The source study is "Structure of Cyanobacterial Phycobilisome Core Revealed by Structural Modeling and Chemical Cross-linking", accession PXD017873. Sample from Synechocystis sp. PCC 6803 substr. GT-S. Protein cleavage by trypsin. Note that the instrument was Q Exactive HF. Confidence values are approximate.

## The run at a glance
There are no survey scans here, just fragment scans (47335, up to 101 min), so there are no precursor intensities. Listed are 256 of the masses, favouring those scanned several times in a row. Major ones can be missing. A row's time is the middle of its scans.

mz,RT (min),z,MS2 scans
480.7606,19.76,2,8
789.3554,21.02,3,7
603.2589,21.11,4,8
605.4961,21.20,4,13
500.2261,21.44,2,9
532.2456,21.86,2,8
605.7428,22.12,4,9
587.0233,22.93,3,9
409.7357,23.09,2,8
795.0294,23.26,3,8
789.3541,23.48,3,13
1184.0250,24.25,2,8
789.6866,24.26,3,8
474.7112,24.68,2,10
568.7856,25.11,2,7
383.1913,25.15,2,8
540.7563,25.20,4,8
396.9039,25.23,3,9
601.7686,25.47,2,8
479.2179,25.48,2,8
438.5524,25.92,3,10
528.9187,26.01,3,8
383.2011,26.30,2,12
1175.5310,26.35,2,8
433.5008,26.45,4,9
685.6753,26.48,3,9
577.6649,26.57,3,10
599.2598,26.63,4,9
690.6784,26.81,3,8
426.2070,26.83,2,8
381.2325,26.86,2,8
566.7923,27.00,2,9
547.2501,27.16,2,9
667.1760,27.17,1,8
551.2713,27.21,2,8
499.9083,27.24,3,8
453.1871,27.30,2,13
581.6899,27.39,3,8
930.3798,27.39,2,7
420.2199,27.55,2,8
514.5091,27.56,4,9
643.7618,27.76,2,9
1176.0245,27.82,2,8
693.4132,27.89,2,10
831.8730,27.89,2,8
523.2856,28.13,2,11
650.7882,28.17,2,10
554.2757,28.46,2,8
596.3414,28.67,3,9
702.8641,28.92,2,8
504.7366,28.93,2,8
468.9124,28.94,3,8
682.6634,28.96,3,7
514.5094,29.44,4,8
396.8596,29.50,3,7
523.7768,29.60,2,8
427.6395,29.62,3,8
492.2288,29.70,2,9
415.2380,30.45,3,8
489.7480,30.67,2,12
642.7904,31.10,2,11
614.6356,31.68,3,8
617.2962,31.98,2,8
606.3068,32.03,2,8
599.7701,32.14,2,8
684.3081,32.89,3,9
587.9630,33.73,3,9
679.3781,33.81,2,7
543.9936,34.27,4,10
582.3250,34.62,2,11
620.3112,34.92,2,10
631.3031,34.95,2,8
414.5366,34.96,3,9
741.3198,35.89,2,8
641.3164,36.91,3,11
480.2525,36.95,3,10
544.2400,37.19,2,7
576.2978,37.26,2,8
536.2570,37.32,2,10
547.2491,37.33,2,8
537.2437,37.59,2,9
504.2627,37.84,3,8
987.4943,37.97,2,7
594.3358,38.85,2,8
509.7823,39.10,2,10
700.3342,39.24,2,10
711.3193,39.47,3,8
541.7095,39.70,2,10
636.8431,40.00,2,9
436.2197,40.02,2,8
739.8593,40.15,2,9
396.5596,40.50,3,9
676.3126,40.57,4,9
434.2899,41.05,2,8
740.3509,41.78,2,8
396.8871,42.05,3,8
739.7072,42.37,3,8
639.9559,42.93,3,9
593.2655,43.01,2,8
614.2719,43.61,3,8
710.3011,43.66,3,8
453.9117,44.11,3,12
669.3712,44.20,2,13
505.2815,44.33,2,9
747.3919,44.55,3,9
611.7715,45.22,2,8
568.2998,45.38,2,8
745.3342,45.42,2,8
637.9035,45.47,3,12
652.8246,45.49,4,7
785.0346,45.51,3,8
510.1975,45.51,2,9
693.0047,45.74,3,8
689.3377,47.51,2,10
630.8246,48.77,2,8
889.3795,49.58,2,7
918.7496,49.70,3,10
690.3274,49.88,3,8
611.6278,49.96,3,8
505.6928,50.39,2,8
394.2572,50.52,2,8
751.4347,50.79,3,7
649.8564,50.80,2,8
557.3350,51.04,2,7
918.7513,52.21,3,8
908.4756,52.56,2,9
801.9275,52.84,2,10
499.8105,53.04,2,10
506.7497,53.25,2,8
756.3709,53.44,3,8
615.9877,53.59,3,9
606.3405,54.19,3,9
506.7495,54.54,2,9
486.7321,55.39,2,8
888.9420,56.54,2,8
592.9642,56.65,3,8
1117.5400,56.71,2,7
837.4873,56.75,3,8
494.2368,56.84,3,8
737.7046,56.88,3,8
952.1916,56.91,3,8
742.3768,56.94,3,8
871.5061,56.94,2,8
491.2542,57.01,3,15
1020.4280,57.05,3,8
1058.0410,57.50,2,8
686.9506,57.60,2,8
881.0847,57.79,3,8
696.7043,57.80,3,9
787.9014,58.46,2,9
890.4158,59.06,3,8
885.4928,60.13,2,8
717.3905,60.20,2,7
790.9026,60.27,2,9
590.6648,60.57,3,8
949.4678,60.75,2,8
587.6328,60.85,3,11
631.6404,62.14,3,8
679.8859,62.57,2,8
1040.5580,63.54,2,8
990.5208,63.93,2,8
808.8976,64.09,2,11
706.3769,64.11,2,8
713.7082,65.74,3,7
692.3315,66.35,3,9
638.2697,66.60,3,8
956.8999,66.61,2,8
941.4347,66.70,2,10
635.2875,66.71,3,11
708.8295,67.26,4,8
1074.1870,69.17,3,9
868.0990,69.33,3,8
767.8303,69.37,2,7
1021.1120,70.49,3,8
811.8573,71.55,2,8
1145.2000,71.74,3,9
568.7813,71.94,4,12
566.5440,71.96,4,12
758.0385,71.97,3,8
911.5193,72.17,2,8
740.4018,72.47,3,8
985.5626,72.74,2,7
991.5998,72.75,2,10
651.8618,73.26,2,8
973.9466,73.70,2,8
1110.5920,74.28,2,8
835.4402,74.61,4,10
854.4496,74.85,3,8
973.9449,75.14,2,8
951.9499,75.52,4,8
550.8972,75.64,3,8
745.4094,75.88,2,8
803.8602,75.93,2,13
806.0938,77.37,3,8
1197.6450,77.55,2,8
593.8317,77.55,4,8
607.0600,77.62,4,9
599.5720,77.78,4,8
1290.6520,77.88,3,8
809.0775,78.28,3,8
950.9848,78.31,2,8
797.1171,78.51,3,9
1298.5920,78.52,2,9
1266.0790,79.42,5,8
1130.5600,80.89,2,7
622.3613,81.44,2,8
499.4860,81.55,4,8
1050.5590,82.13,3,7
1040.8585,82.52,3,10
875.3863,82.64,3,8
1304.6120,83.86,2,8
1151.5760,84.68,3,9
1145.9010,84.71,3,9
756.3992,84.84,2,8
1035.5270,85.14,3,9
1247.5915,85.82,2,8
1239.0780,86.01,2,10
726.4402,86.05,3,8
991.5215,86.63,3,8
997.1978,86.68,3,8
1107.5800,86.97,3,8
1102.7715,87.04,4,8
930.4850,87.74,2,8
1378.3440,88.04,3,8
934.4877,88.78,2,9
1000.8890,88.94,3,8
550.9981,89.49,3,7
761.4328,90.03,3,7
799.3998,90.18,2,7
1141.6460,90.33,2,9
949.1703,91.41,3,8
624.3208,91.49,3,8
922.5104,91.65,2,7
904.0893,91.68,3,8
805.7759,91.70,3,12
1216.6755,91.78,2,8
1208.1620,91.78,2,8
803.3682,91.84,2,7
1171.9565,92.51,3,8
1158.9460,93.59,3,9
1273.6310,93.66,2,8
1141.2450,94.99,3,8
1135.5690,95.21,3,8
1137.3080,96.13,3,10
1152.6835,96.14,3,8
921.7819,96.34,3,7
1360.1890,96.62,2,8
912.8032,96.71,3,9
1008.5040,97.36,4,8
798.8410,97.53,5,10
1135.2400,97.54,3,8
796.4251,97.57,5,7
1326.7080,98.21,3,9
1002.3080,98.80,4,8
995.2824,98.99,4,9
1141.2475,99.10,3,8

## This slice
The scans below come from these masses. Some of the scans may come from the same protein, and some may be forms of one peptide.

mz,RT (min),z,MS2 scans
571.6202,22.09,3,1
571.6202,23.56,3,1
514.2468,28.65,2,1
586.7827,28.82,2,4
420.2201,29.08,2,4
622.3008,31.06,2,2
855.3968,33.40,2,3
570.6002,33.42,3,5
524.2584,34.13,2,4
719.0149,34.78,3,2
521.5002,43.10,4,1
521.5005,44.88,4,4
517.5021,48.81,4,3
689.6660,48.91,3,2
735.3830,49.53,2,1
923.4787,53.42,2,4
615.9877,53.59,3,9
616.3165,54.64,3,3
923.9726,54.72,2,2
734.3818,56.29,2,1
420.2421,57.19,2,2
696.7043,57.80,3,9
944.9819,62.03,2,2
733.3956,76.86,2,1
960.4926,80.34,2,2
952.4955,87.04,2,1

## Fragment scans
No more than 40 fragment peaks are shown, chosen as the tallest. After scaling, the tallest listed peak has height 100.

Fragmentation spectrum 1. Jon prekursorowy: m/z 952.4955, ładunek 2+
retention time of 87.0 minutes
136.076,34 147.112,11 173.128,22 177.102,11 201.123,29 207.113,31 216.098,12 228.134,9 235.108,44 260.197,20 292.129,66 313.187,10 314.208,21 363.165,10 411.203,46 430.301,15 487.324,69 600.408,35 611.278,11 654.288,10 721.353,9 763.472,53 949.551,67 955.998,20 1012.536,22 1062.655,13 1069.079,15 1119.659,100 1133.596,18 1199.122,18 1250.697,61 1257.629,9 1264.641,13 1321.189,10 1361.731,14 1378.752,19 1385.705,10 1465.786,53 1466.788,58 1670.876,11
Top hit: YAGFSQMGLWYIGGILK
How sure: firm
Alternatives: none
From: Glutamine synthetase (glnA, P77961)
Fragment assignments: 147.11 [y1]; 260.20 [y2]; 430.30 [y4]; 487.32 [y5]; 600.41 [y6]; 763.47 [y7]; 949.55 [y8]; 1119.66 [y10]; 1250.70 [y11]; 1378.75 [y12]; 1465.79 [y13]; 235.11 [b2]; 292.13 [b3]; 654.29 [b6]; 1361.73 [y12-17]; 207.11 [a2]; 216.10 [SQ internal]; 228.13 [IGG internal]; 363.17 [FSQ internal]; 136.08 [Y immonium]; 1466.79 [y13 isotope]

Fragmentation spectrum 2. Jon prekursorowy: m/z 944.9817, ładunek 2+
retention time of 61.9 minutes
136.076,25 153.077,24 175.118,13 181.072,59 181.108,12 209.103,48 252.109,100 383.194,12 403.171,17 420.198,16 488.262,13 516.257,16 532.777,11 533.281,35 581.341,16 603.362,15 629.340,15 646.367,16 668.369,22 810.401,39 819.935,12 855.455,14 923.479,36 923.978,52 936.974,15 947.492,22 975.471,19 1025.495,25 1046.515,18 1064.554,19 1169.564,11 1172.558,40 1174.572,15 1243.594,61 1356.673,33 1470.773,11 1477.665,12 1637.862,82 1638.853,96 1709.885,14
Top hit: [Carbamyl]-HAPALLAFTNPTTNSYK
How sure: good
Alternatives: none
From: Glutamine synthetase (glnA, P77961)
Fragment assignments: 810.40 [y7]; 1025.50 [y9]; 1172.56 [y10]; 1243.59 [y11]; 1356.67 [y12]; 1637.86 [y15]; 181.07 [b1]; 252.11 [b2]; 420.20 [b4]; 533.28 [b5]; 646.37 [b6]; 153.08 [a1]; 136.08 [Y immonium]; 1638.85 [y15 isotope]

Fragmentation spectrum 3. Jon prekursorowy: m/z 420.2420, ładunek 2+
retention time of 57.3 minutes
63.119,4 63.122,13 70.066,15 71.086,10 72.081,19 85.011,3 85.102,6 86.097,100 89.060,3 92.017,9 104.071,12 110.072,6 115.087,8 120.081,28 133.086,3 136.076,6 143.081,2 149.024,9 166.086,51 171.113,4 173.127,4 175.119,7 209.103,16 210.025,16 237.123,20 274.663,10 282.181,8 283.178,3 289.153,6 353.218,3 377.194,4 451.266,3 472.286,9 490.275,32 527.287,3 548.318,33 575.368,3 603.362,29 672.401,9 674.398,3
Top hit: HAPALLAF
How sure: good
Alternatives: none
From: Glutamine synthetase (glnA, P77961)
Fragment assignments: 166.09 [y1]; 237.12 [y2]; 209.10 [b2]; 377.19 [b4]; 490.28 [b5]; 603.36 [b6]; 674.40 [b7]; 575.37 [a6]; 282.18 [PAL internal]; 353.22 [APAL internal]; 70.07 [P immonium]; 86.10 [L/I immonium]; 110.07 [H immonium]; 120.08 [F immonium]

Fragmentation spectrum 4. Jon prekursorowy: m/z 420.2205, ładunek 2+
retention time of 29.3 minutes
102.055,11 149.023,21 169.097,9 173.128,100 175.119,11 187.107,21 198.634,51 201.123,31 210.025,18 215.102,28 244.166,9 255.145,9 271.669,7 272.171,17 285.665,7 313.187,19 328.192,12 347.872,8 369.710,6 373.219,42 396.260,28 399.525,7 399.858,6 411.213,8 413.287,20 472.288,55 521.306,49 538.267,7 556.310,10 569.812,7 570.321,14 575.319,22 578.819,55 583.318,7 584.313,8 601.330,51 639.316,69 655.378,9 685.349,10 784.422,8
Top hit: TVTFM[Oxidation]PK
How sure: good
Alternatives: none
From: Glutamine synthetase (glnA, P77961)
Fragment assignments: 244.17 [y2]; 538.27 [y4]; 639.32 [y5]; 201.12 [b2]; 575.32 [y5-64]; 173.13 [a2]; 411.21 [p-18^2+]

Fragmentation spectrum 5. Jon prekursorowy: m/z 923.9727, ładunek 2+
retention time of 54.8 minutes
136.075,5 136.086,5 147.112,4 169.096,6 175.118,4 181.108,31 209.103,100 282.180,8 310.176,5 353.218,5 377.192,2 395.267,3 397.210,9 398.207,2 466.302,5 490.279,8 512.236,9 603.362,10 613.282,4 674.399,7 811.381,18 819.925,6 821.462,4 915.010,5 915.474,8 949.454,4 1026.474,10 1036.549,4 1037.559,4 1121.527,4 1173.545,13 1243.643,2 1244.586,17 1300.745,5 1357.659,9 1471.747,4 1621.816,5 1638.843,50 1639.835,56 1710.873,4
Against scan 3, the neutral mass is about 1007.46 Da heavier. Recurring here: that scan's b2, b4, b5, b6 and b7. Moved by the same mass: scan 3's y1 to 1173.55 (y10 here), y2 to 1244.59 (y11 here).
Top hit: HAPALLAFTNPTTN[Deamidated]SYK
How sure: firm
Alternatives: none
From: Glutamine synthetase (glnA, P77961)
Fragment assignments: 147.11 [y1]; 310.18 [y2]; 397.21 [y3]; 512.24 [y4]; 613.28 [y5]; 811.38 [y7]; 1026.47 [y9]; 1173.55 [y10]; 1244.59 [y11]; 1357.66 [y12]; 1638.84 [y15]; 819.93 [y15^2+]; 209.10 [b2]; 377.19 [b4]; 490.28 [b5]; 603.36 [b6]; 674.40 [b7]; 821.46 [b8]; 1036.55 [b10]; 1621.82 [y15-17]; 181.11 [a2]; 915.47 [p-17^2+]; 169.10 [AP internal]; 282.18 [PAL internal]; 353.22 [APAL internal]; 395.27 [PALL internal]; 466.30 [PALLA internal]; 136.08 [Y immonium]; 1037.56 [b10 isotope]; 1639.84 [y15 isotope]

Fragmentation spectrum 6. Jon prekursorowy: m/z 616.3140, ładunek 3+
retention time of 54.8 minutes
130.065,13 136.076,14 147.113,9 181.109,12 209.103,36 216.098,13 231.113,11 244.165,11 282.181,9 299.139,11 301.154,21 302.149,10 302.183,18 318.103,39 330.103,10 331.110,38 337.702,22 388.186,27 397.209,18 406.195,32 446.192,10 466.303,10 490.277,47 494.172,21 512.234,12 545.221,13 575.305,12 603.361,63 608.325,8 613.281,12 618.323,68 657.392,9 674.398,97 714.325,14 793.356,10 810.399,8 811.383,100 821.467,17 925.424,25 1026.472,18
The same neutral mass as scan 5, at another charge and at about the same time. Recurring here: scan 5's b7, b8, y1, y3, y4, y5, y7 and y9.
Top hit: HAPALLAFTNPTTN[Deamidated]SYK
How sure: firm
Alternatives: none
From: Glutamine synthetase (glnA, P77961)
Fragment assignments: 147.11 [y1]; 397.21 [y3]; 512.23 [y4]; 613.28 [y5]; 714.33 [y6]; 811.38 [y7]; 406.20 [y7^2+]; 925.42 [y8]; 1026.47 [y9]; 209.10 [b2]; 490.28 [b5]; 603.36 [b6]; 302.18 [b6^2+]; 674.40 [b7]; 337.70 [b7^2+]; 821.47 [b8]; 181.11 [a2]; 216.10 [TN internal]; 282.18 [PAL internal]; 466.30 [PALLA internal]; 136.08 [Y immonium]

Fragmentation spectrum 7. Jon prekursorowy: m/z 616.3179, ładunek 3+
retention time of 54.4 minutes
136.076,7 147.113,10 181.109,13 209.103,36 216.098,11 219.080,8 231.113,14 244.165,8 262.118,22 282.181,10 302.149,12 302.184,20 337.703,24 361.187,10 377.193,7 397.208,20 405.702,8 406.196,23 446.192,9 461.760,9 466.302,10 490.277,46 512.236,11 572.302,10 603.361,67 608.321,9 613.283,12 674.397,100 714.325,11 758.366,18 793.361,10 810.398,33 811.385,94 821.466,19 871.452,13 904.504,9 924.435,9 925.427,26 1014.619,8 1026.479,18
The same neutral mass as scan 5, in a different charge state and at about the same time. The peaks in common include that scan's b7, b8, y1, y3, y4, y5, y7 and y9.
Top hit: HAPALLAFTNPTTN[Deamidated]SYK
How sure: firm
Alternatives: none
From: Glutamine synthetase (glnA, P77961)
Fragment assignments: 147.11 [y1]; 397.21 [y3]; 512.24 [y4]; 613.28 [y5]; 714.33 [y6]; 811.39 [y7]; 406.20 [y7^2+]; 925.43 [y8]; 1026.48 [y9]; 209.10 [b2]; 377.19 [b4]; 490.28 [b5]; 603.36 [b6]; 302.18 [b6^2+]; 674.40 [b7]; 337.70 [b7^2+]; 821.47 [b8]; 461.76 [b9^2+]; 904.50 [b9-18]; 181.11 [a2]; 216.10 [TN internal]; 282.18 [PAL internal]; 466.30 [PALLA internal]; 136.08 [Y immonium]

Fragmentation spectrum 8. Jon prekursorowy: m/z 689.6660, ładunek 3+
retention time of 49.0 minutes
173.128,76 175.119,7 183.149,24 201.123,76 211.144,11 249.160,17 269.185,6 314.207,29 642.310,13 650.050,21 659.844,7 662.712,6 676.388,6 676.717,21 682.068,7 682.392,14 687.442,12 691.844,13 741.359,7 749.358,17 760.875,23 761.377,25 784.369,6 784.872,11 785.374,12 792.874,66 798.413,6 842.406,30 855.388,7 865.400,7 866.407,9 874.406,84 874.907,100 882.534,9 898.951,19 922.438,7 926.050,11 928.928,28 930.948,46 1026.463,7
Top hit: PIFNDNGSGMHVHQSLWK
How sure: tentative
Alternatives: none
From: Glutamine synthetase (glnA, P77961), if the peptide is right
Fragment assignments: 798.41 [y6]; 855.39 [y15^2+]; 928.93 [y16^2+]; 211.14 [b2]; 183.15 [a2]

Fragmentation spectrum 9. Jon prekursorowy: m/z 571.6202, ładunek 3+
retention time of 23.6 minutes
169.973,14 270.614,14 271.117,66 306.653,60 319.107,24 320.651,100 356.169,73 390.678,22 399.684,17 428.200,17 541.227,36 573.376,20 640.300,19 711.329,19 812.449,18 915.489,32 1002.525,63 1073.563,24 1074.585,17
Top hit: HHHEVASGGQNELGIK
How sure: good
Alternatives: none
From: Glutamine synthetase (glnA, P77961)
Fragment assignments: 915.49 [y9]; 1002.53 [y10]; 1073.56 [y11]; 541.23 [b4]; 271.12 [b4^2+]; 640.30 [b5]; 320.65 [b5^2+]; 711.33 [b6]; 356.17 [b6^2+]; 399.68 [b7^2+]; 428.20 [b8^2+]; 390.68 [b7-18^2+]

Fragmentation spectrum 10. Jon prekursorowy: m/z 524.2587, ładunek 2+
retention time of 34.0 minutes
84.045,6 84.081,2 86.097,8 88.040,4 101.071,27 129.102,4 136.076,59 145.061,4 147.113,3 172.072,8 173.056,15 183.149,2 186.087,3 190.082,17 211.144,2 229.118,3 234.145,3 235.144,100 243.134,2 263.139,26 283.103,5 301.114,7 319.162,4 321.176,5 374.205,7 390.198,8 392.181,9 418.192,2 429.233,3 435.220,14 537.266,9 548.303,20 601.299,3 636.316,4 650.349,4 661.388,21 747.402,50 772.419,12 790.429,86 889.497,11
Top hit: DGQPLFAGDK
How sure: firm
Alternatives: none
From: Glutamine synthetase (glnA, P77961)
Fragment assignments: 147.11 [y1]; 319.16 [y3]; 390.20 [y4]; 537.27 [y5]; 650.35 [y6]; 747.40 [y7]; 374.21 [y7^2+]; 173.06 [b2]; 301.11 [b3]; 129.10 [y1-18]; 429.23 [y8-18^2+]; 283.10 [b3-18]; 88.04 [a1]; 145.06 [a2]; 601.30 [PLFAGD internal]; 84.05 [Q-17 immonium]; 84.08 [K-17 immonium]; 86.10 [L/I immonium]; 101.07 [Q immonium]

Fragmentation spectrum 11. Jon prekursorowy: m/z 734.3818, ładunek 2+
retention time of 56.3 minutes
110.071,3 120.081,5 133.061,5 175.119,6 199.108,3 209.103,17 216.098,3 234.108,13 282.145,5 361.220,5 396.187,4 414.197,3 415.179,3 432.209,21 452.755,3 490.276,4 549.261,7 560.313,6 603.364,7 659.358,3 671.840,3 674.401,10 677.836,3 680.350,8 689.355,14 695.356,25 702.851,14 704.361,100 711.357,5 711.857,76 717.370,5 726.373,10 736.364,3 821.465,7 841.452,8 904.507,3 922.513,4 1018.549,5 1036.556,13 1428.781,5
Compared with scan 3, this peptide measures about 628.28 Da heavier. Shared peaks include scan 3's b2, b5, b6 and b7.
Top hit: HAPALLAFTNPTTN
How sure: firm
Alternatives: none
From: Glutamine synthetase (glnA, P77961)
Fragment assignments: 133.06 [y1]; 234.11 [y2]; 432.21 [y4]; 209.10 [b2]; 490.28 [b5]; 603.36 [b6]; 674.40 [b7]; 821.47 [b8]; 922.51 [b9]; 1036.56 [b10]; 216.10 [y2-18]; 414.20 [y4-18]; 415.18 [y4-17]; 904.51 [b9-18]; 452.76 [b9-18^2+]; 1018.55 [b10-18]; 110.07 [H immonium]; 120.08 [F immonium]

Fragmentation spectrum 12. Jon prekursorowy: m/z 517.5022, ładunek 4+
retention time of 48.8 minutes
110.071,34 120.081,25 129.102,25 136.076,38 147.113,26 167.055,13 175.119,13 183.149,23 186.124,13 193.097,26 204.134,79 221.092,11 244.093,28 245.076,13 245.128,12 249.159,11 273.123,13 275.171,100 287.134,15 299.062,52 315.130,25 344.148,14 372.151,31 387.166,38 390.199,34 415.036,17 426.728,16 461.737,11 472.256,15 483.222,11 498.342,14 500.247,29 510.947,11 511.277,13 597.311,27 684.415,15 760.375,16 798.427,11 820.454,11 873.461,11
Top hit: PIFNDNGSGMHVHQSLWK
How sure: tentative
Alternatives: none
From: Glutamine synthetase (glnA, P77961), if the peptide is right
Fragment assignments: 147.11 [y1]; 798.43 [y6]; 472.26 [b4]; 129.10 [y1-18]; 183.15 [a2]; 110.07 [H immonium]; 120.08 [F immonium]

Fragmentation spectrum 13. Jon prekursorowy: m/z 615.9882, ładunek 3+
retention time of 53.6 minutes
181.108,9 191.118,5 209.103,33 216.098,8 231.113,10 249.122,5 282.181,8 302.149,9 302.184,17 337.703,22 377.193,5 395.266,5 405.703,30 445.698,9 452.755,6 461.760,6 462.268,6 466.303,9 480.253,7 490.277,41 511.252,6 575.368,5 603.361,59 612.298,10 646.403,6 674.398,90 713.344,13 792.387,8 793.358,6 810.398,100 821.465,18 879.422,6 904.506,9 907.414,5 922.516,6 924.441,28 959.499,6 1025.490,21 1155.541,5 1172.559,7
Compared with scan 6, the neutral mass is about 0.98 Da lighter. Recurring here: scan 6's b2, b5, b6, b6^2+, b7, b7^2+ and b8. Shifted by that mass, divided by the ion's charge: scan 6's y4 to 511.25, y5 to 612.30, y6 to 713.34, y7 to 810.40, y7^2+ to 405.70.
Top hit: HAPALLAFTNPTTNSYK
How sure: firm
Alternatives: none
From: Glutamine synthetase (glnA, P77961)
Fragment assignments: 511.25 [y4]; 612.30 [y5]; 713.34 [y6]; 810.40 [y7]; 405.70 [y7^2+]; 924.44 [y8]; 1025.49 [y9]; 1172.56 [y10]; 209.10 [b2]; 377.19 [b4]; 490.28 [b5]; 603.36 [b6]; 302.18 [b6^2+]; 674.40 [b7]; 337.70 [b7^2+]; 821.47 [b8]; 922.52 [b9]; 461.76 [b9^2+]; 792.39 [y7-18]; 907.41 [y8-17]; 1155.54 [y10-17]; 904.51 [b9-18]; 452.76 [b9-18^2+]; 181.11 [a2]; 575.37 [a6]; 646.40 [a7]; 216.10 [TN internal]; 231.11 [FT-18 internal]; 249.12 [FT internal]; 282.18 [PAL internal]; 395.27 [PALL internal]; 466.30 [PALLA internal]

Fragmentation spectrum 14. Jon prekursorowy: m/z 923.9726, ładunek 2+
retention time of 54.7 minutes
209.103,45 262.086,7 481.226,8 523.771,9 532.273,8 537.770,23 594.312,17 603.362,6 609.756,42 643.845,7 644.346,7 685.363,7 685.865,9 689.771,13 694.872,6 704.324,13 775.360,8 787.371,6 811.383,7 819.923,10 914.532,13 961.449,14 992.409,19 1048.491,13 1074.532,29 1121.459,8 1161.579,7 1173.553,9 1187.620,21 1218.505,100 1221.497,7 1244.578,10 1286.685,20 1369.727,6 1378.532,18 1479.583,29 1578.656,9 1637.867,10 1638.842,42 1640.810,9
Same precursor as scan 5 and at about the same time. Recurring here: that scan's b2, b6, y7, y10, y11, y15 and y15^2+.
Top hit: HAPALLAFTNPTTN[Deamidated]SYK
How sure: tentative
Alternatives: none
From: Glutamine synthetase (glnA, P77961), if the peptide is right
Fragment assignments: 811.38 [y7]; 1173.55 [y10]; 1244.58 [y11]; 1638.84 [y15]; 819.92 [y15^2+]; 209.10 [b2]; 603.36 [b6]

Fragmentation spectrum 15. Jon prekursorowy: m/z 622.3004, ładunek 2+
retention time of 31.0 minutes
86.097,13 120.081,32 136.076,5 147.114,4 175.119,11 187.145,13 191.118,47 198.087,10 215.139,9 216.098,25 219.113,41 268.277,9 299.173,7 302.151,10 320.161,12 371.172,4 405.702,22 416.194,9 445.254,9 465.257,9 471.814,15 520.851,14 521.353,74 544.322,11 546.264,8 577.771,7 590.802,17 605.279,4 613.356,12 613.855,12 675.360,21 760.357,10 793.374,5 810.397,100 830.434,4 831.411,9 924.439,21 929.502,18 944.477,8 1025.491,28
Compared with scan 13, the neutral mass is about 602.36 Da lighter. Recurring here: that scan's y7, y7^2+, y8 and y9. Shifted by that mass: scan 13's b8 to 219.11 (b2 here), b9 to 320.16 (b3 here).
Top hit: AFTNPTTNSYK
How sure: fair
Alternatives: none
From: Glutamine synthetase (glnA, P77961), if the peptide is right
Fragment assignments: 147.11 [y1]; 810.40 [y7]; 405.70 [y7^2+]; 924.44 [y8]; 1025.49 [y9]; 219.11 [b2]; 320.16 [b3]; 793.37 [y7-17]; 577.77 [y10-18^2+]; 302.15 [b3-18]; 416.19 [b4-18]; 191.12 [a2]; 198.09 [TN-18 internal]; 216.10 [TN internal]; 120.08 [F immonium]; 136.08 [Y immonium]

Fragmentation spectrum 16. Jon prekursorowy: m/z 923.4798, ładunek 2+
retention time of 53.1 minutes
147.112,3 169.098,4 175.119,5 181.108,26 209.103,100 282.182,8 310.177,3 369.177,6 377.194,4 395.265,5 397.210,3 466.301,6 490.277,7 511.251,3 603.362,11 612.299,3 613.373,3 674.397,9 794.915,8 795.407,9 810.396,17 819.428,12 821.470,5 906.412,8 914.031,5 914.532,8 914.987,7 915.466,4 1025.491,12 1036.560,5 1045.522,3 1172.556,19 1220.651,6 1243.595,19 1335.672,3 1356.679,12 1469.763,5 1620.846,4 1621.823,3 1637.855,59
Same neutral mass as scan 13, at another charge and at about the same time. Shared peaks include scan 13's b6, b7, b8, y4, y5, y7, y9 and y10.
Top hit: HAPALLAFTNPTTNSYK
How sure: firm
Alternatives: none
From: Glutamine synthetase (glnA, P77961)
Fragment assignments: 147.11 [y1]; 310.18 [y2]; 397.21 [y3]; 511.25 [y4]; 612.30 [y5]; 810.40 [y7]; 1025.49 [y9]; 1172.56 [y10]; 1243.60 [y11]; 1356.68 [y12]; 1469.76 [y13]; 1637.86 [y15]; 819.43 [y15^2+]; 209.10 [b2]; 377.19 [b4]; 490.28 [b5]; 603.36 [b6]; 674.40 [b7]; 821.47 [b8]; 1036.56 [b10]; 181.11 [a2]; 169.10 [AP internal]; 282.18 [PAL internal]; 395.27 [PALL internal]; 466.30 [PALLA internal]; 613.37 [PALLAF internal]

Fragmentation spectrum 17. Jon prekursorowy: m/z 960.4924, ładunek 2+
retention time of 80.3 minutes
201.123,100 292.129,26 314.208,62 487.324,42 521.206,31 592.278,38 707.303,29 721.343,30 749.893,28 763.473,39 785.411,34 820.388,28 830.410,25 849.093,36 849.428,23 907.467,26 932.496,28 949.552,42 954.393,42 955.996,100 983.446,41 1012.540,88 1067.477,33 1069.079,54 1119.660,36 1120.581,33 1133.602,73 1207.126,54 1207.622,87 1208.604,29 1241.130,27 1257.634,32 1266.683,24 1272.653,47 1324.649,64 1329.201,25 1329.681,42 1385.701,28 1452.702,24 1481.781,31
Compared with scan 1, the neutral mass is about 15.99 Da heavier. Shared peaks include scan 1's b3, y5, y7, y8 and y10. Moved by the same mass: that scan's y11 to 1266.68, y13 to 1481.78.
Top hit: YAGFSQM[Oxidation]GLWYIGGILK
How sure: good
Alternatives: none
From: Glutamine synthetase (glnA, P77961)
Fragment assignments: 487.32 [y5]; 763.47 [y7]; 949.55 [y8]; 1119.66 [y10]; 1266.68 [y11]; 1481.78 [y13]; 292.13 [b3]

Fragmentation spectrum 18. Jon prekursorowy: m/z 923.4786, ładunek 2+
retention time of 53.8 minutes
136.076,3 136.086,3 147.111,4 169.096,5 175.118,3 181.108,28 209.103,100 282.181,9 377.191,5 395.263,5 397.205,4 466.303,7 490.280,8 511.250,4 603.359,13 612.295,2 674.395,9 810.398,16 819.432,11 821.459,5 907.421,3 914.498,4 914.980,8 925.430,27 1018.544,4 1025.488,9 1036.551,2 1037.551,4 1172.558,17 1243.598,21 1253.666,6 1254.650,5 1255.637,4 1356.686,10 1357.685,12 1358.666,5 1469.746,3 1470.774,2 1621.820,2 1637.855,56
Same neutral mass as scan 13, in a different charge state and at about the same time. Recurring here: scan 13's b6, b7, b8, y4, y5, y7, y9 and y10.
Top hit: HAPALLAFTNPTTNSYK
How sure: firm
Alternatives: none
From: Glutamine synthetase (glnA, P77961)
Fragment assignments: 147.11 [y1]; 397.21 [y3]; 511.25 [y4]; 612.30 [y5]; 810.40 [y7]; 1025.49 [y9]; 1172.56 [y10]; 1243.60 [y11]; 1356.69 [y12]; 1469.75 [y13]; 1637.86 [y15]; 819.43 [y15^2+]; 209.10 [b2]; 377.19 [b4]; 490.28 [b5]; 603.36 [b6]; 674.40 [b7]; 821.46 [b8]; 1036.55 [b10]; 907.42 [y8-17]; 1018.54 [b10-18]; 181.11 [a2]; 914.98 [p-17^2+]; 169.10 [AP internal]; 282.18 [PAL internal]; 395.26 [PALL internal]; 466.30 [PALLA internal]; 136.08 [Y immonium]; 1357.69 [y12 isotope]

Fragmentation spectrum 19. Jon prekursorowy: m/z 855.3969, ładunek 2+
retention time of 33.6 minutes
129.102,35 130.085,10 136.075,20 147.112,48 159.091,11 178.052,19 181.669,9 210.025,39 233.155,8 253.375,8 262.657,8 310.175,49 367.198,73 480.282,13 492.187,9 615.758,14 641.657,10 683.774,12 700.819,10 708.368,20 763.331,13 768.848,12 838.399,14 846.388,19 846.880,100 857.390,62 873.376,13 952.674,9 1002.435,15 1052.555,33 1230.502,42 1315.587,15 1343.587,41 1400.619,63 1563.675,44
Top hit: WNTGREEEGGNLGYK
How sure: good
Alternatives: none
From: Glutamine synthetase (glnA, P77961)
Fragment assignments: 147.11 [y1]; 310.18 [y2]; 367.20 [y3]; 480.28 [y4]; 708.37 [y7]; 873.38 [b7]; 1002.44 [b8]; 1230.50 [b11]; 615.76 [b11^2+]; 1343.59 [b12]; 1400.62 [b13]; 700.82 [b13^2+]; 1563.68 [b14]; 129.10 [y1-18]; 130.09 [y1-17]; 846.39 [p-18^2+]; 846.88 [p-17^2+]; 136.08 [Y immonium]; 159.09 [W immonium]

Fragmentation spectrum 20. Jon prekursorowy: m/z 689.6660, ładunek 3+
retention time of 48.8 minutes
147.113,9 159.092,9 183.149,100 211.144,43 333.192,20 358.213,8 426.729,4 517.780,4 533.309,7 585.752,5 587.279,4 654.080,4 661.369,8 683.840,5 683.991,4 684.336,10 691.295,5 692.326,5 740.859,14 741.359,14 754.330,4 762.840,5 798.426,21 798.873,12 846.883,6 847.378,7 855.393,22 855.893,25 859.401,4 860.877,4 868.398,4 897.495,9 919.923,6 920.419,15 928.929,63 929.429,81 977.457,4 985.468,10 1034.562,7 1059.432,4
Top hit: PIFNDNGSGMHVHQSLWK
How sure: firm
Alternatives: none
From: Glutamine synthetase (glnA, P77961)
Fragment assignments: 147.11 [y1]; 333.19 [y2]; 533.31 [y4]; 661.37 [y5]; 798.43 [y6]; 897.50 [y7]; 1034.56 [y8]; 517.78 [y8^2+]; 683.84 [y12^2+]; 740.86 [y13^2+]; 855.39 [y15^2+]; 928.93 [y16^2+]; 985.47 [y17^2+]; 211.14 [b2]; 358.21 [b3]; 587.28 [b5]; 585.75 [b11^2+]; 846.88 [y15-17^2+]; 919.92 [y16-18^2+]; 920.42 [y16-17^2+]; 183.15 [a2]; 683.99 [p-17^3+]; 159.09 [W immonium]; 741.36 [y13^2+ isotope]; 847.38 [y15-17^2+ isotope]; 855.89 [y15^2+ isotope]; 929.43 [y16^2+ isotope]

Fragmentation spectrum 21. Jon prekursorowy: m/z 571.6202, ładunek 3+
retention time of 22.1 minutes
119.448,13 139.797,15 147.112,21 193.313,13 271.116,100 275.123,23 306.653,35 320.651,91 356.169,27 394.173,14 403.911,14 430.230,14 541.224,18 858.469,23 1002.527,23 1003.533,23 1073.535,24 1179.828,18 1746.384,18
Same precursor as scan 9. The peaks in common include scan 9's b4, b4^2+, b5^2+, b6^2+ and y10.
Top hit: HHHEVASGGQNELGIK
How sure: good
Alternatives: none
From: Glutamine synthetase (glnA, P77961)
Fragment assignments: 147.11 [y1]; 858.47 [y8]; 1002.53 [y10]; 275.12 [b2]; 541.22 [b4]; 271.12 [b4^2+]; 320.65 [b5^2+]; 356.17 [b6^2+]; 394.17 [b3-18]; 1003.53 [y10 isotope]

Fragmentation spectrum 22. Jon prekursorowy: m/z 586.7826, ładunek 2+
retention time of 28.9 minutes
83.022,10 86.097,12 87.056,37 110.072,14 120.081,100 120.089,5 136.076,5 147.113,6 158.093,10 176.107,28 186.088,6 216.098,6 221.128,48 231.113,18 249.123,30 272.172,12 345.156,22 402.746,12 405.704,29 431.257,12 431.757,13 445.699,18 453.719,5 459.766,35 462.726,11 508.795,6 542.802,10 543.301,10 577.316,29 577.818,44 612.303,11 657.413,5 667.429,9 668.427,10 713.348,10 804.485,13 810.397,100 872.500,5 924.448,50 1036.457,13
Compared with scan 18, the neutral mass is about 673.39 Da lighter. Recurring here: that scan's y1, y5 and y7.
Top hit: FTNPTTNSYK
How sure: firm
Alternatives: none
From: Glutamine synthetase (glnA, P77961)
Fragment assignments: 147.11 [y1]; 612.30 [y5]; 713.35 [y6]; 810.40 [y7]; 405.70 [y7^2+]; 924.45 [y8]; 462.73 [y8^2+]; 249.12 [b2]; 453.72 [y8-18^2+]; 231.11 [b2-18]; 345.16 [b3-18]; 221.13 [a2]; 216.10 [TN internal]; 87.06 [N immonium]; 120.08 [F immonium]; 136.08 [Y immonium]

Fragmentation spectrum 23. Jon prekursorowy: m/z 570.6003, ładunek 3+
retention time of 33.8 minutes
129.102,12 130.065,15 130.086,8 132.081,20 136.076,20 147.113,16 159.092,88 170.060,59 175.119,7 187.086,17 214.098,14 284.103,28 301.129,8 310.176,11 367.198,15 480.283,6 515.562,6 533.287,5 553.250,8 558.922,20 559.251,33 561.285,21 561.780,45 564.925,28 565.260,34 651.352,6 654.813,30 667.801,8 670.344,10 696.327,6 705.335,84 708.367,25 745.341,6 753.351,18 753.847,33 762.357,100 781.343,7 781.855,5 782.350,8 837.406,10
The same neutral mass as scan 19, in a different charge state and at about the same time. The peaks in common include that scan's y1, y2, y3, y4 and y7.
Top hit: WNTGREEEGGNLGYK
How sure: firm
Alternatives: none
From: Glutamine synthetase (glnA, P77961)
Fragment assignments: 147.11 [y1]; 310.18 [y2]; 367.20 [y3]; 480.28 [y4]; 651.35 [y6]; 708.37 [y7]; 837.41 [y8]; 654.81 [y12^2+]; 705.34 [y13^2+]; 762.36 [y14^2+]; 301.13 [b2]; 782.35 [b14^2+]; 129.10 [y1-18]; 130.09 [y1-17]; 696.33 [y13-18^2+]; 753.35 [y14-18^2+]; 753.85 [y14-17^2+]; 284.10 [b2-17]; 564.93 [p-17^3+]; 136.08 [Y immonium]; 159.09 [W immonium]; 565.26 [p-17^3+ isotope]

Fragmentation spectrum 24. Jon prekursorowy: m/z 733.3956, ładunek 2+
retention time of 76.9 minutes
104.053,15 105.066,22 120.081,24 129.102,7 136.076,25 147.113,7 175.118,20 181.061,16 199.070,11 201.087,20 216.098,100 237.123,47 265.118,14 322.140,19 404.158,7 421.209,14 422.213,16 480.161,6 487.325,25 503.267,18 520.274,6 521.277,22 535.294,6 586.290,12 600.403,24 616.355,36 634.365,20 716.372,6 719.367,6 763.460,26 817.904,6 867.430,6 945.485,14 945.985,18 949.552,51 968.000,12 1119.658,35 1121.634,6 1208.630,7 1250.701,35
Relative to scan 1, the neutral mass is about 438.20 Da lighter. Shared peaks include that scan's y1, y5, y6, y8, y10 and y11.
Top hit: SQMGLWYIGGILK
How sure: firm
Alternatives: none
From: Glutamine synthetase (glnA, P77961)
Fragment assignments: 147.11 [y1]; 487.33 [y5]; 600.40 [y6]; 949.55 [y8]; 1119.66 [y10]; 1250.70 [y11]; 216.10 [b2]; 404.16 [b4]; 129.10 [y1-18]; 199.07 [b2-17]; 104.05 [M immonium]; 136.08 [Y immonium]

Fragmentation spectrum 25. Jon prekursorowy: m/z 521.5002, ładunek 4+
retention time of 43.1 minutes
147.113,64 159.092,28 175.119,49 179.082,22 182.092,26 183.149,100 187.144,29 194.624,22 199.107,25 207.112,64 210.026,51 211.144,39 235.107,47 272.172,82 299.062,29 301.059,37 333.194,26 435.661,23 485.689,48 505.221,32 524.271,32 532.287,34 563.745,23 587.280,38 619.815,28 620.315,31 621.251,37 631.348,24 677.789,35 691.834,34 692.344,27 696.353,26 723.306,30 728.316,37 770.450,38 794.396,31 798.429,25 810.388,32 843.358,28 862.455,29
Relative to scan 20, this peptide measures about 16.00 Da heavier. Recurring here: that scan's b2, b5, y1, y2 and y6. Shifted by that mass, divided by the ion's charge: that scan's y12^2+ to 691.83.
Top hit: PIFNDNGSGM[Oxidation]HVHQSLWK
How sure: fair
Alternatives: PIFNDNGSGMH[Oxidation]VHQSLWK - speculative
The doubt is over which residue is modified.
From: Glutamine synthetase (glnA, P77961)
Fragment assignments (best match): 147.11 [y1]; 333.19 [y2]; 798.43 [y6]; 619.82 [y10^2+]; 691.83 [y12^2+]; 211.14 [b2]; 587.28 [b5]; 183.15 [a2]; 159.09 [W immonium]; 620.32 [y10^2+ isotope]

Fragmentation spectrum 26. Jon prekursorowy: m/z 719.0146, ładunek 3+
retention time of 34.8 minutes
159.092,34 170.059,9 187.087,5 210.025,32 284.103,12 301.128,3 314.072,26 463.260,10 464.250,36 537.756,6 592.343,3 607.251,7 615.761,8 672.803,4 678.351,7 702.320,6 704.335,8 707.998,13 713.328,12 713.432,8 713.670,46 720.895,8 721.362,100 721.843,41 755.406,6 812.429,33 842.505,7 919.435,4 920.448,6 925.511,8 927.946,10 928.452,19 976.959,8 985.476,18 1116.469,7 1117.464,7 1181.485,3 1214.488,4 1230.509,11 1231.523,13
Against scan 19, this peptide measures about 445.24 Da heavier. The peaks in common include that scan's b11 and b11^2+. Shifted by that mass: scan 19's y1 to 592.34 (y5 here), y2 to 755.41 (y6 here), y3 to 812.43 (y7 here), y4 to 925.51 (y8 here).
Top hit: WNTGREEEGGNLGYKPGYK
How sure: good
Alternatives: none
From: Glutamine synthetase (glnA, P77961)
Fragment assignments: 464.25 [y4]; 592.34 [y5]; 755.41 [y6]; 812.43 [y7]; 925.51 [y8]; 463.26 [y8^2+]; 927.95 [y17^2+]; 301.13 [b2]; 1116.47 [b10]; 1230.51 [b11]; 615.76 [b11^2+]; 919.44 [y17-17^2+]; 284.10 [b2-17]; 607.25 [b11-17^2+]; 713.33 [p-17^3+]; 159.09 [W immonium]; 928.45 [y17^2+ isotope]; 1117.46 [b10 isotope]; 1231.52 [b11 isotope]

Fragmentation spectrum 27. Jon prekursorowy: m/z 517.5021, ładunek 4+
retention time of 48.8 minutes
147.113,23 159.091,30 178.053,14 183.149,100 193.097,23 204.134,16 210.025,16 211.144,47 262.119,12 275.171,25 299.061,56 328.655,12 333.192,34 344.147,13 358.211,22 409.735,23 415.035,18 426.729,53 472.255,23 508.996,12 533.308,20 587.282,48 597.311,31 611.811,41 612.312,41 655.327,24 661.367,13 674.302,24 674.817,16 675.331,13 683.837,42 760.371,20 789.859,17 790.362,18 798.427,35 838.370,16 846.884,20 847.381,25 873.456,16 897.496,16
Same neutral mass as scan 20, at another charge and at about the same time. The peaks in common include that scan's b5, y1, y2, y4, y5, y6, y7 and y12^2+.
Top hit: PIFNDNGSGMHVHQSLWK
How sure: firm
Alternatives: none
From: Glutamine synthetase (glnA, P77961)
Fragment assignments: 147.11 [y1]; 333.19 [y2]; 533.31 [y4]; 661.37 [y5]; 798.43 [y6]; 897.50 [y7]; 611.81 [y10^2+]; 655.33 [y11^2+]; 683.84 [y12^2+]; 211.14 [b2]; 358.21 [b3]; 472.26 [b4]; 587.28 [b5]; 675.33 [y12-17^2+]; 789.86 [y14-17^2+]; 846.88 [y15-17^2+]; 183.15 [a2]; 262.12 [FN internal]; 159.09 [W immonium]; 612.31 [y10^2+ isotope]; 790.36 [y14-17^2+ isotope]; 847.38 [y15-17^2+ isotope]

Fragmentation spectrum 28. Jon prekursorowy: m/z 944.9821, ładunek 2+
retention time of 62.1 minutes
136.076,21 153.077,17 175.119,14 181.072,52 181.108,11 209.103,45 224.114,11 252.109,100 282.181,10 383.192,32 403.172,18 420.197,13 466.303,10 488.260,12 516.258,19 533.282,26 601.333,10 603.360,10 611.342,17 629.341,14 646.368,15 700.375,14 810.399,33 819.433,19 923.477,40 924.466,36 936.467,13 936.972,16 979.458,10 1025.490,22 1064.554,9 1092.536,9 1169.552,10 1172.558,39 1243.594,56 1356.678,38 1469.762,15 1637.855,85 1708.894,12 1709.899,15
The same precursor as scan 2 and at about the same time. The peaks in common include that scan's b5, b6, y7, y9, y10, y11, y12 and y15.
Top hit: [Carbamyl]-HAPALLAFTNPTTNSYK
How sure: good
Alternatives: none
From: Glutamine synthetase (glnA, P77961)
Fragment assignments: 810.40 [y7]; 1025.49 [y9]; 1172.56 [y10]; 1243.59 [y11]; 1356.68 [y12]; 1469.76 [y13]; 1637.86 [y15]; 819.43 [y15^2+]; 1708.89 [y16]; 181.07 [b1]; 252.11 [b2]; 420.20 [b4]; 533.28 [b5]; 646.37 [b6]; 153.08 [a1]; 224.11 [a2]; 936.47 [p-17^2+]; 282.18 [PAL internal]; 466.30 [PALLA internal]; 136.08 [Y immonium]; 936.97 [p-17^2+ isotope]; 1709.90 [y16 isotope]

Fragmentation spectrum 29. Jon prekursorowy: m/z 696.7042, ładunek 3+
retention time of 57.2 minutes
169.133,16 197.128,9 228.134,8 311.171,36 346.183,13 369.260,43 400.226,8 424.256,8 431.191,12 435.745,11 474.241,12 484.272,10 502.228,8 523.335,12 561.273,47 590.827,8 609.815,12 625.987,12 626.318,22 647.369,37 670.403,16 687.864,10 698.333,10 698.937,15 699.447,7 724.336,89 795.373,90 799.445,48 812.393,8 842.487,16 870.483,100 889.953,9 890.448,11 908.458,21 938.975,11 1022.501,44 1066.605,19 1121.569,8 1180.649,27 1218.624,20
Top hit: RLVPGFEAPVNLAYSQGNR
How sure: firm
Alternatives: none
From: Glutamine synthetase (glnA, P77961)
Fragment assignments: 346.18 [y3]; 474.24 [y4]; 561.27 [y5]; 724.34 [y6]; 795.37 [y7]; 908.46 [y8]; 1022.50 [y9]; 1121.57 [y10]; 1218.62 [y11]; 609.82 [y11^2+]; 369.26 [b3]; 523.34 [b5]; 670.40 [b6]; 799.45 [b7]; 400.23 [b7^2+]; 870.48 [b8]; 435.75 [b8^2+]; 484.27 [b9^2+]; 1066.61 [b10]; 1180.65 [b11]; 590.83 [b11^2+]; 647.37 [b12^2+]; 890.45 [y8-18]; 842.49 [a8]; 169.13 [VP-28 internal]; 197.13 [VP internal]; 228.13 [NL internal]; 311.17 [PVN internal]; 424.26 [PVNL internal]; 431.19 [PGFE internal]; 502.23 [PGFEA internal]

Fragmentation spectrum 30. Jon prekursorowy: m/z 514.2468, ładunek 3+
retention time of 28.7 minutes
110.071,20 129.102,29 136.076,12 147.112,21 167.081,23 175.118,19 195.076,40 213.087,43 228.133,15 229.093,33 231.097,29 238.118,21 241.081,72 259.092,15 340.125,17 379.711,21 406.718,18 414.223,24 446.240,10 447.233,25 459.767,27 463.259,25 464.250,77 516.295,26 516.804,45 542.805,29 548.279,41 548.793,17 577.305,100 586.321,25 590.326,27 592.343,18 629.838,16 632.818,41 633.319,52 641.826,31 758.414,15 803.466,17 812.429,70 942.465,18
Relative to scan 26, this peptide measures about 614.30 Da lighter. The peaks in common include that scan's y4, y5, y7 and y8^2+.
Top hit: EEEGGNLGYKPGYK
How sure: firm
Alternatives: none
From: Glutamine synthetase (glnA, P77961)
Fragment assignments: 147.11 [y1]; 464.25 [y4]; 592.34 [y5]; 812.43 [y7]; 406.72 [y7^2+]; 463.26 [y8^2+]; 548.79 [y10^2+]; 577.31 [y11^2+]; 641.83 [y12^2+]; 259.09 [b2]; 129.10 [y1-18]; 446.24 [y4-18]; 632.82 [y12-18^2+]; 241.08 [b2-18]; 231.10 [a2]; 228.13 [NL internal]; 229.09 [GGN internal]; 136.08 [Y immonium]; 633.32 [y12-18^2+ isotope]

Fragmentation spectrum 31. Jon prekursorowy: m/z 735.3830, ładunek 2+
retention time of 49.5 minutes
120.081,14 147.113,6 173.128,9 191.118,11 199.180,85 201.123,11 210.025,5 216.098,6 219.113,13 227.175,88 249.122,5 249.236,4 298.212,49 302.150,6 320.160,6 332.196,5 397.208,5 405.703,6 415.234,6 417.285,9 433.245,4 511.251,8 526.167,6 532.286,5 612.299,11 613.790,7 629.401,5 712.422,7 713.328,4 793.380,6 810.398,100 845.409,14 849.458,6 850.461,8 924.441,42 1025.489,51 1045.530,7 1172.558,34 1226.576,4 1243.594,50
Relative to scan 22, the neutral mass is about 297.20 Da heavier. Shared peaks include scan 22's y1, y5, y7, y7^2+ and y8.
Top hit: LLAFTNPTTNSYK
How sure: firm
Alternatives: none
From: Glutamine synthetase (glnA, P77961)
Fragment assignments: 147.11 [y1]; 397.21 [y3]; 511.25 [y4]; 612.30 [y5]; 810.40 [y7]; 405.70 [y7^2+]; 924.44 [y8]; 1025.49 [y9]; 1172.56 [y10]; 1243.59 [y11]; 227.18 [b2]; 298.21 [b3]; 1226.58 [y11-17]; 613.79 [y11-17^2+]; 199.18 [a2]; 191.12 [AF-28 internal]; 216.10 [TN internal]; 219.11 [AF internal]; 249.12 [FT internal]; 302.15 [AFT-18 internal]; 320.16 [AFT internal]; 332.20 [LAF internal]; 433.25 [LAFT internal]; 120.08 [F immonium]

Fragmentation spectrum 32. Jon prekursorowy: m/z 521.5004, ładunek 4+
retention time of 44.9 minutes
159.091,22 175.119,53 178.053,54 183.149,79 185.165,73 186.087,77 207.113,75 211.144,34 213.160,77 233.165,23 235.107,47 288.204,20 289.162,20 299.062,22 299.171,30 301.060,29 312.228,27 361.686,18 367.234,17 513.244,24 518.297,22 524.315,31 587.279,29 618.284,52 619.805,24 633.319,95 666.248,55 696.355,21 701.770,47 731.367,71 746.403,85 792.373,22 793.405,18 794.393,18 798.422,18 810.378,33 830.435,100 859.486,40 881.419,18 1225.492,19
Top hit: PIFNDNGSGM[Oxidation]HVHQSLWK
How sure: tentative
Alternatives: none
From: Glutamine synthetase (glnA, P77961), if the peptide is right
Fragment assignments: 798.42 [y6]; 619.81 [y10^2+]; 211.14 [b2]; 587.28 [b5]; 183.15 [a2]; 159.09 [W immonium]

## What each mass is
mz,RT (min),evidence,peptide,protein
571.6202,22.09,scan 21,HHHEVASGGQNELGIK,glnA
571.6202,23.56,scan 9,HHHEVASGGQNELGIK,glnA
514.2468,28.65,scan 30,EEEGGNLGYKPGYK,glnA
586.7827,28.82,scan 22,FTNPTTNSYK,glnA
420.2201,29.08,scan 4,TVTFM[Oxidation]PK,glnA
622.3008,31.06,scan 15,AFTNPTTNSYK (uncertain),"glnA, if the peptide is right"
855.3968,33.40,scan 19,WNTGREEEGGNLGYK,glnA
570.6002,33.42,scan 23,WNTGREEEGGNLGYK,glnA
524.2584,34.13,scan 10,DGQPLFAGDK,glnA
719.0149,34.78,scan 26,WNTGREEEGGNLGYKPGYK,glnA
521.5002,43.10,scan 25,PIFNDNGSGM[Oxidation]HVHQSLWK (site uncertain),glnA
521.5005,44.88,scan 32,PIFNDNGSGM[Oxidation]HVHQSLWK (only a guess),"glnA, if the peptide is right"
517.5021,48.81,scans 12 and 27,PIFNDNGSGMHVHQSLWK,glnA
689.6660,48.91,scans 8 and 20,PIFNDNGSGMHVHQSLWK,glnA
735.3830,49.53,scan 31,LLAFTNPTTNSYK,glnA
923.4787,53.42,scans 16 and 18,HAPALLAFTNPTTNSYK,glnA
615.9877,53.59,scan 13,HAPALLAFTNPTTNSYK,glnA
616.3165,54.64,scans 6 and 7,HAPALLAFTNPTTN[Deamidated]SYK,glnA
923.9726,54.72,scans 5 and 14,HAPALLAFTNPTTN[Deamidated]SYK,glnA
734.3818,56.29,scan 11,HAPALLAFTNPTTN,glnA
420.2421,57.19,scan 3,HAPALLAF,glnA
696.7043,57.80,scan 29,RLVPGFEAPVNLAYSQGNR,glnA
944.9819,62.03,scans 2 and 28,[Carbamyl]-HAPALLAFTNPTTNSYK,glnA
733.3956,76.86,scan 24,SQMGLWYIGGILK,glnA
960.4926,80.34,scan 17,YAGFSQM[Oxidation]GLWYIGGILK,glnA
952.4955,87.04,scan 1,YAGFSQMGLWYIGGILK,glnA

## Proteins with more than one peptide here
- Scans 1, 2, 3, 4, 5, 6, 7, 9, 10, 11, 13, 16, 17, 18, 19, 20, 21, 22, 23, 24, 25, 26, 27, 28, 29, 30 and 31: 15 peptides of Glutamine synthetase (glnA, P77961). These scans cover residues 161-179, 212-227 and 255-342 of its 473 residues. Scans 8, 12, 14, 15 and 32 may belong here too.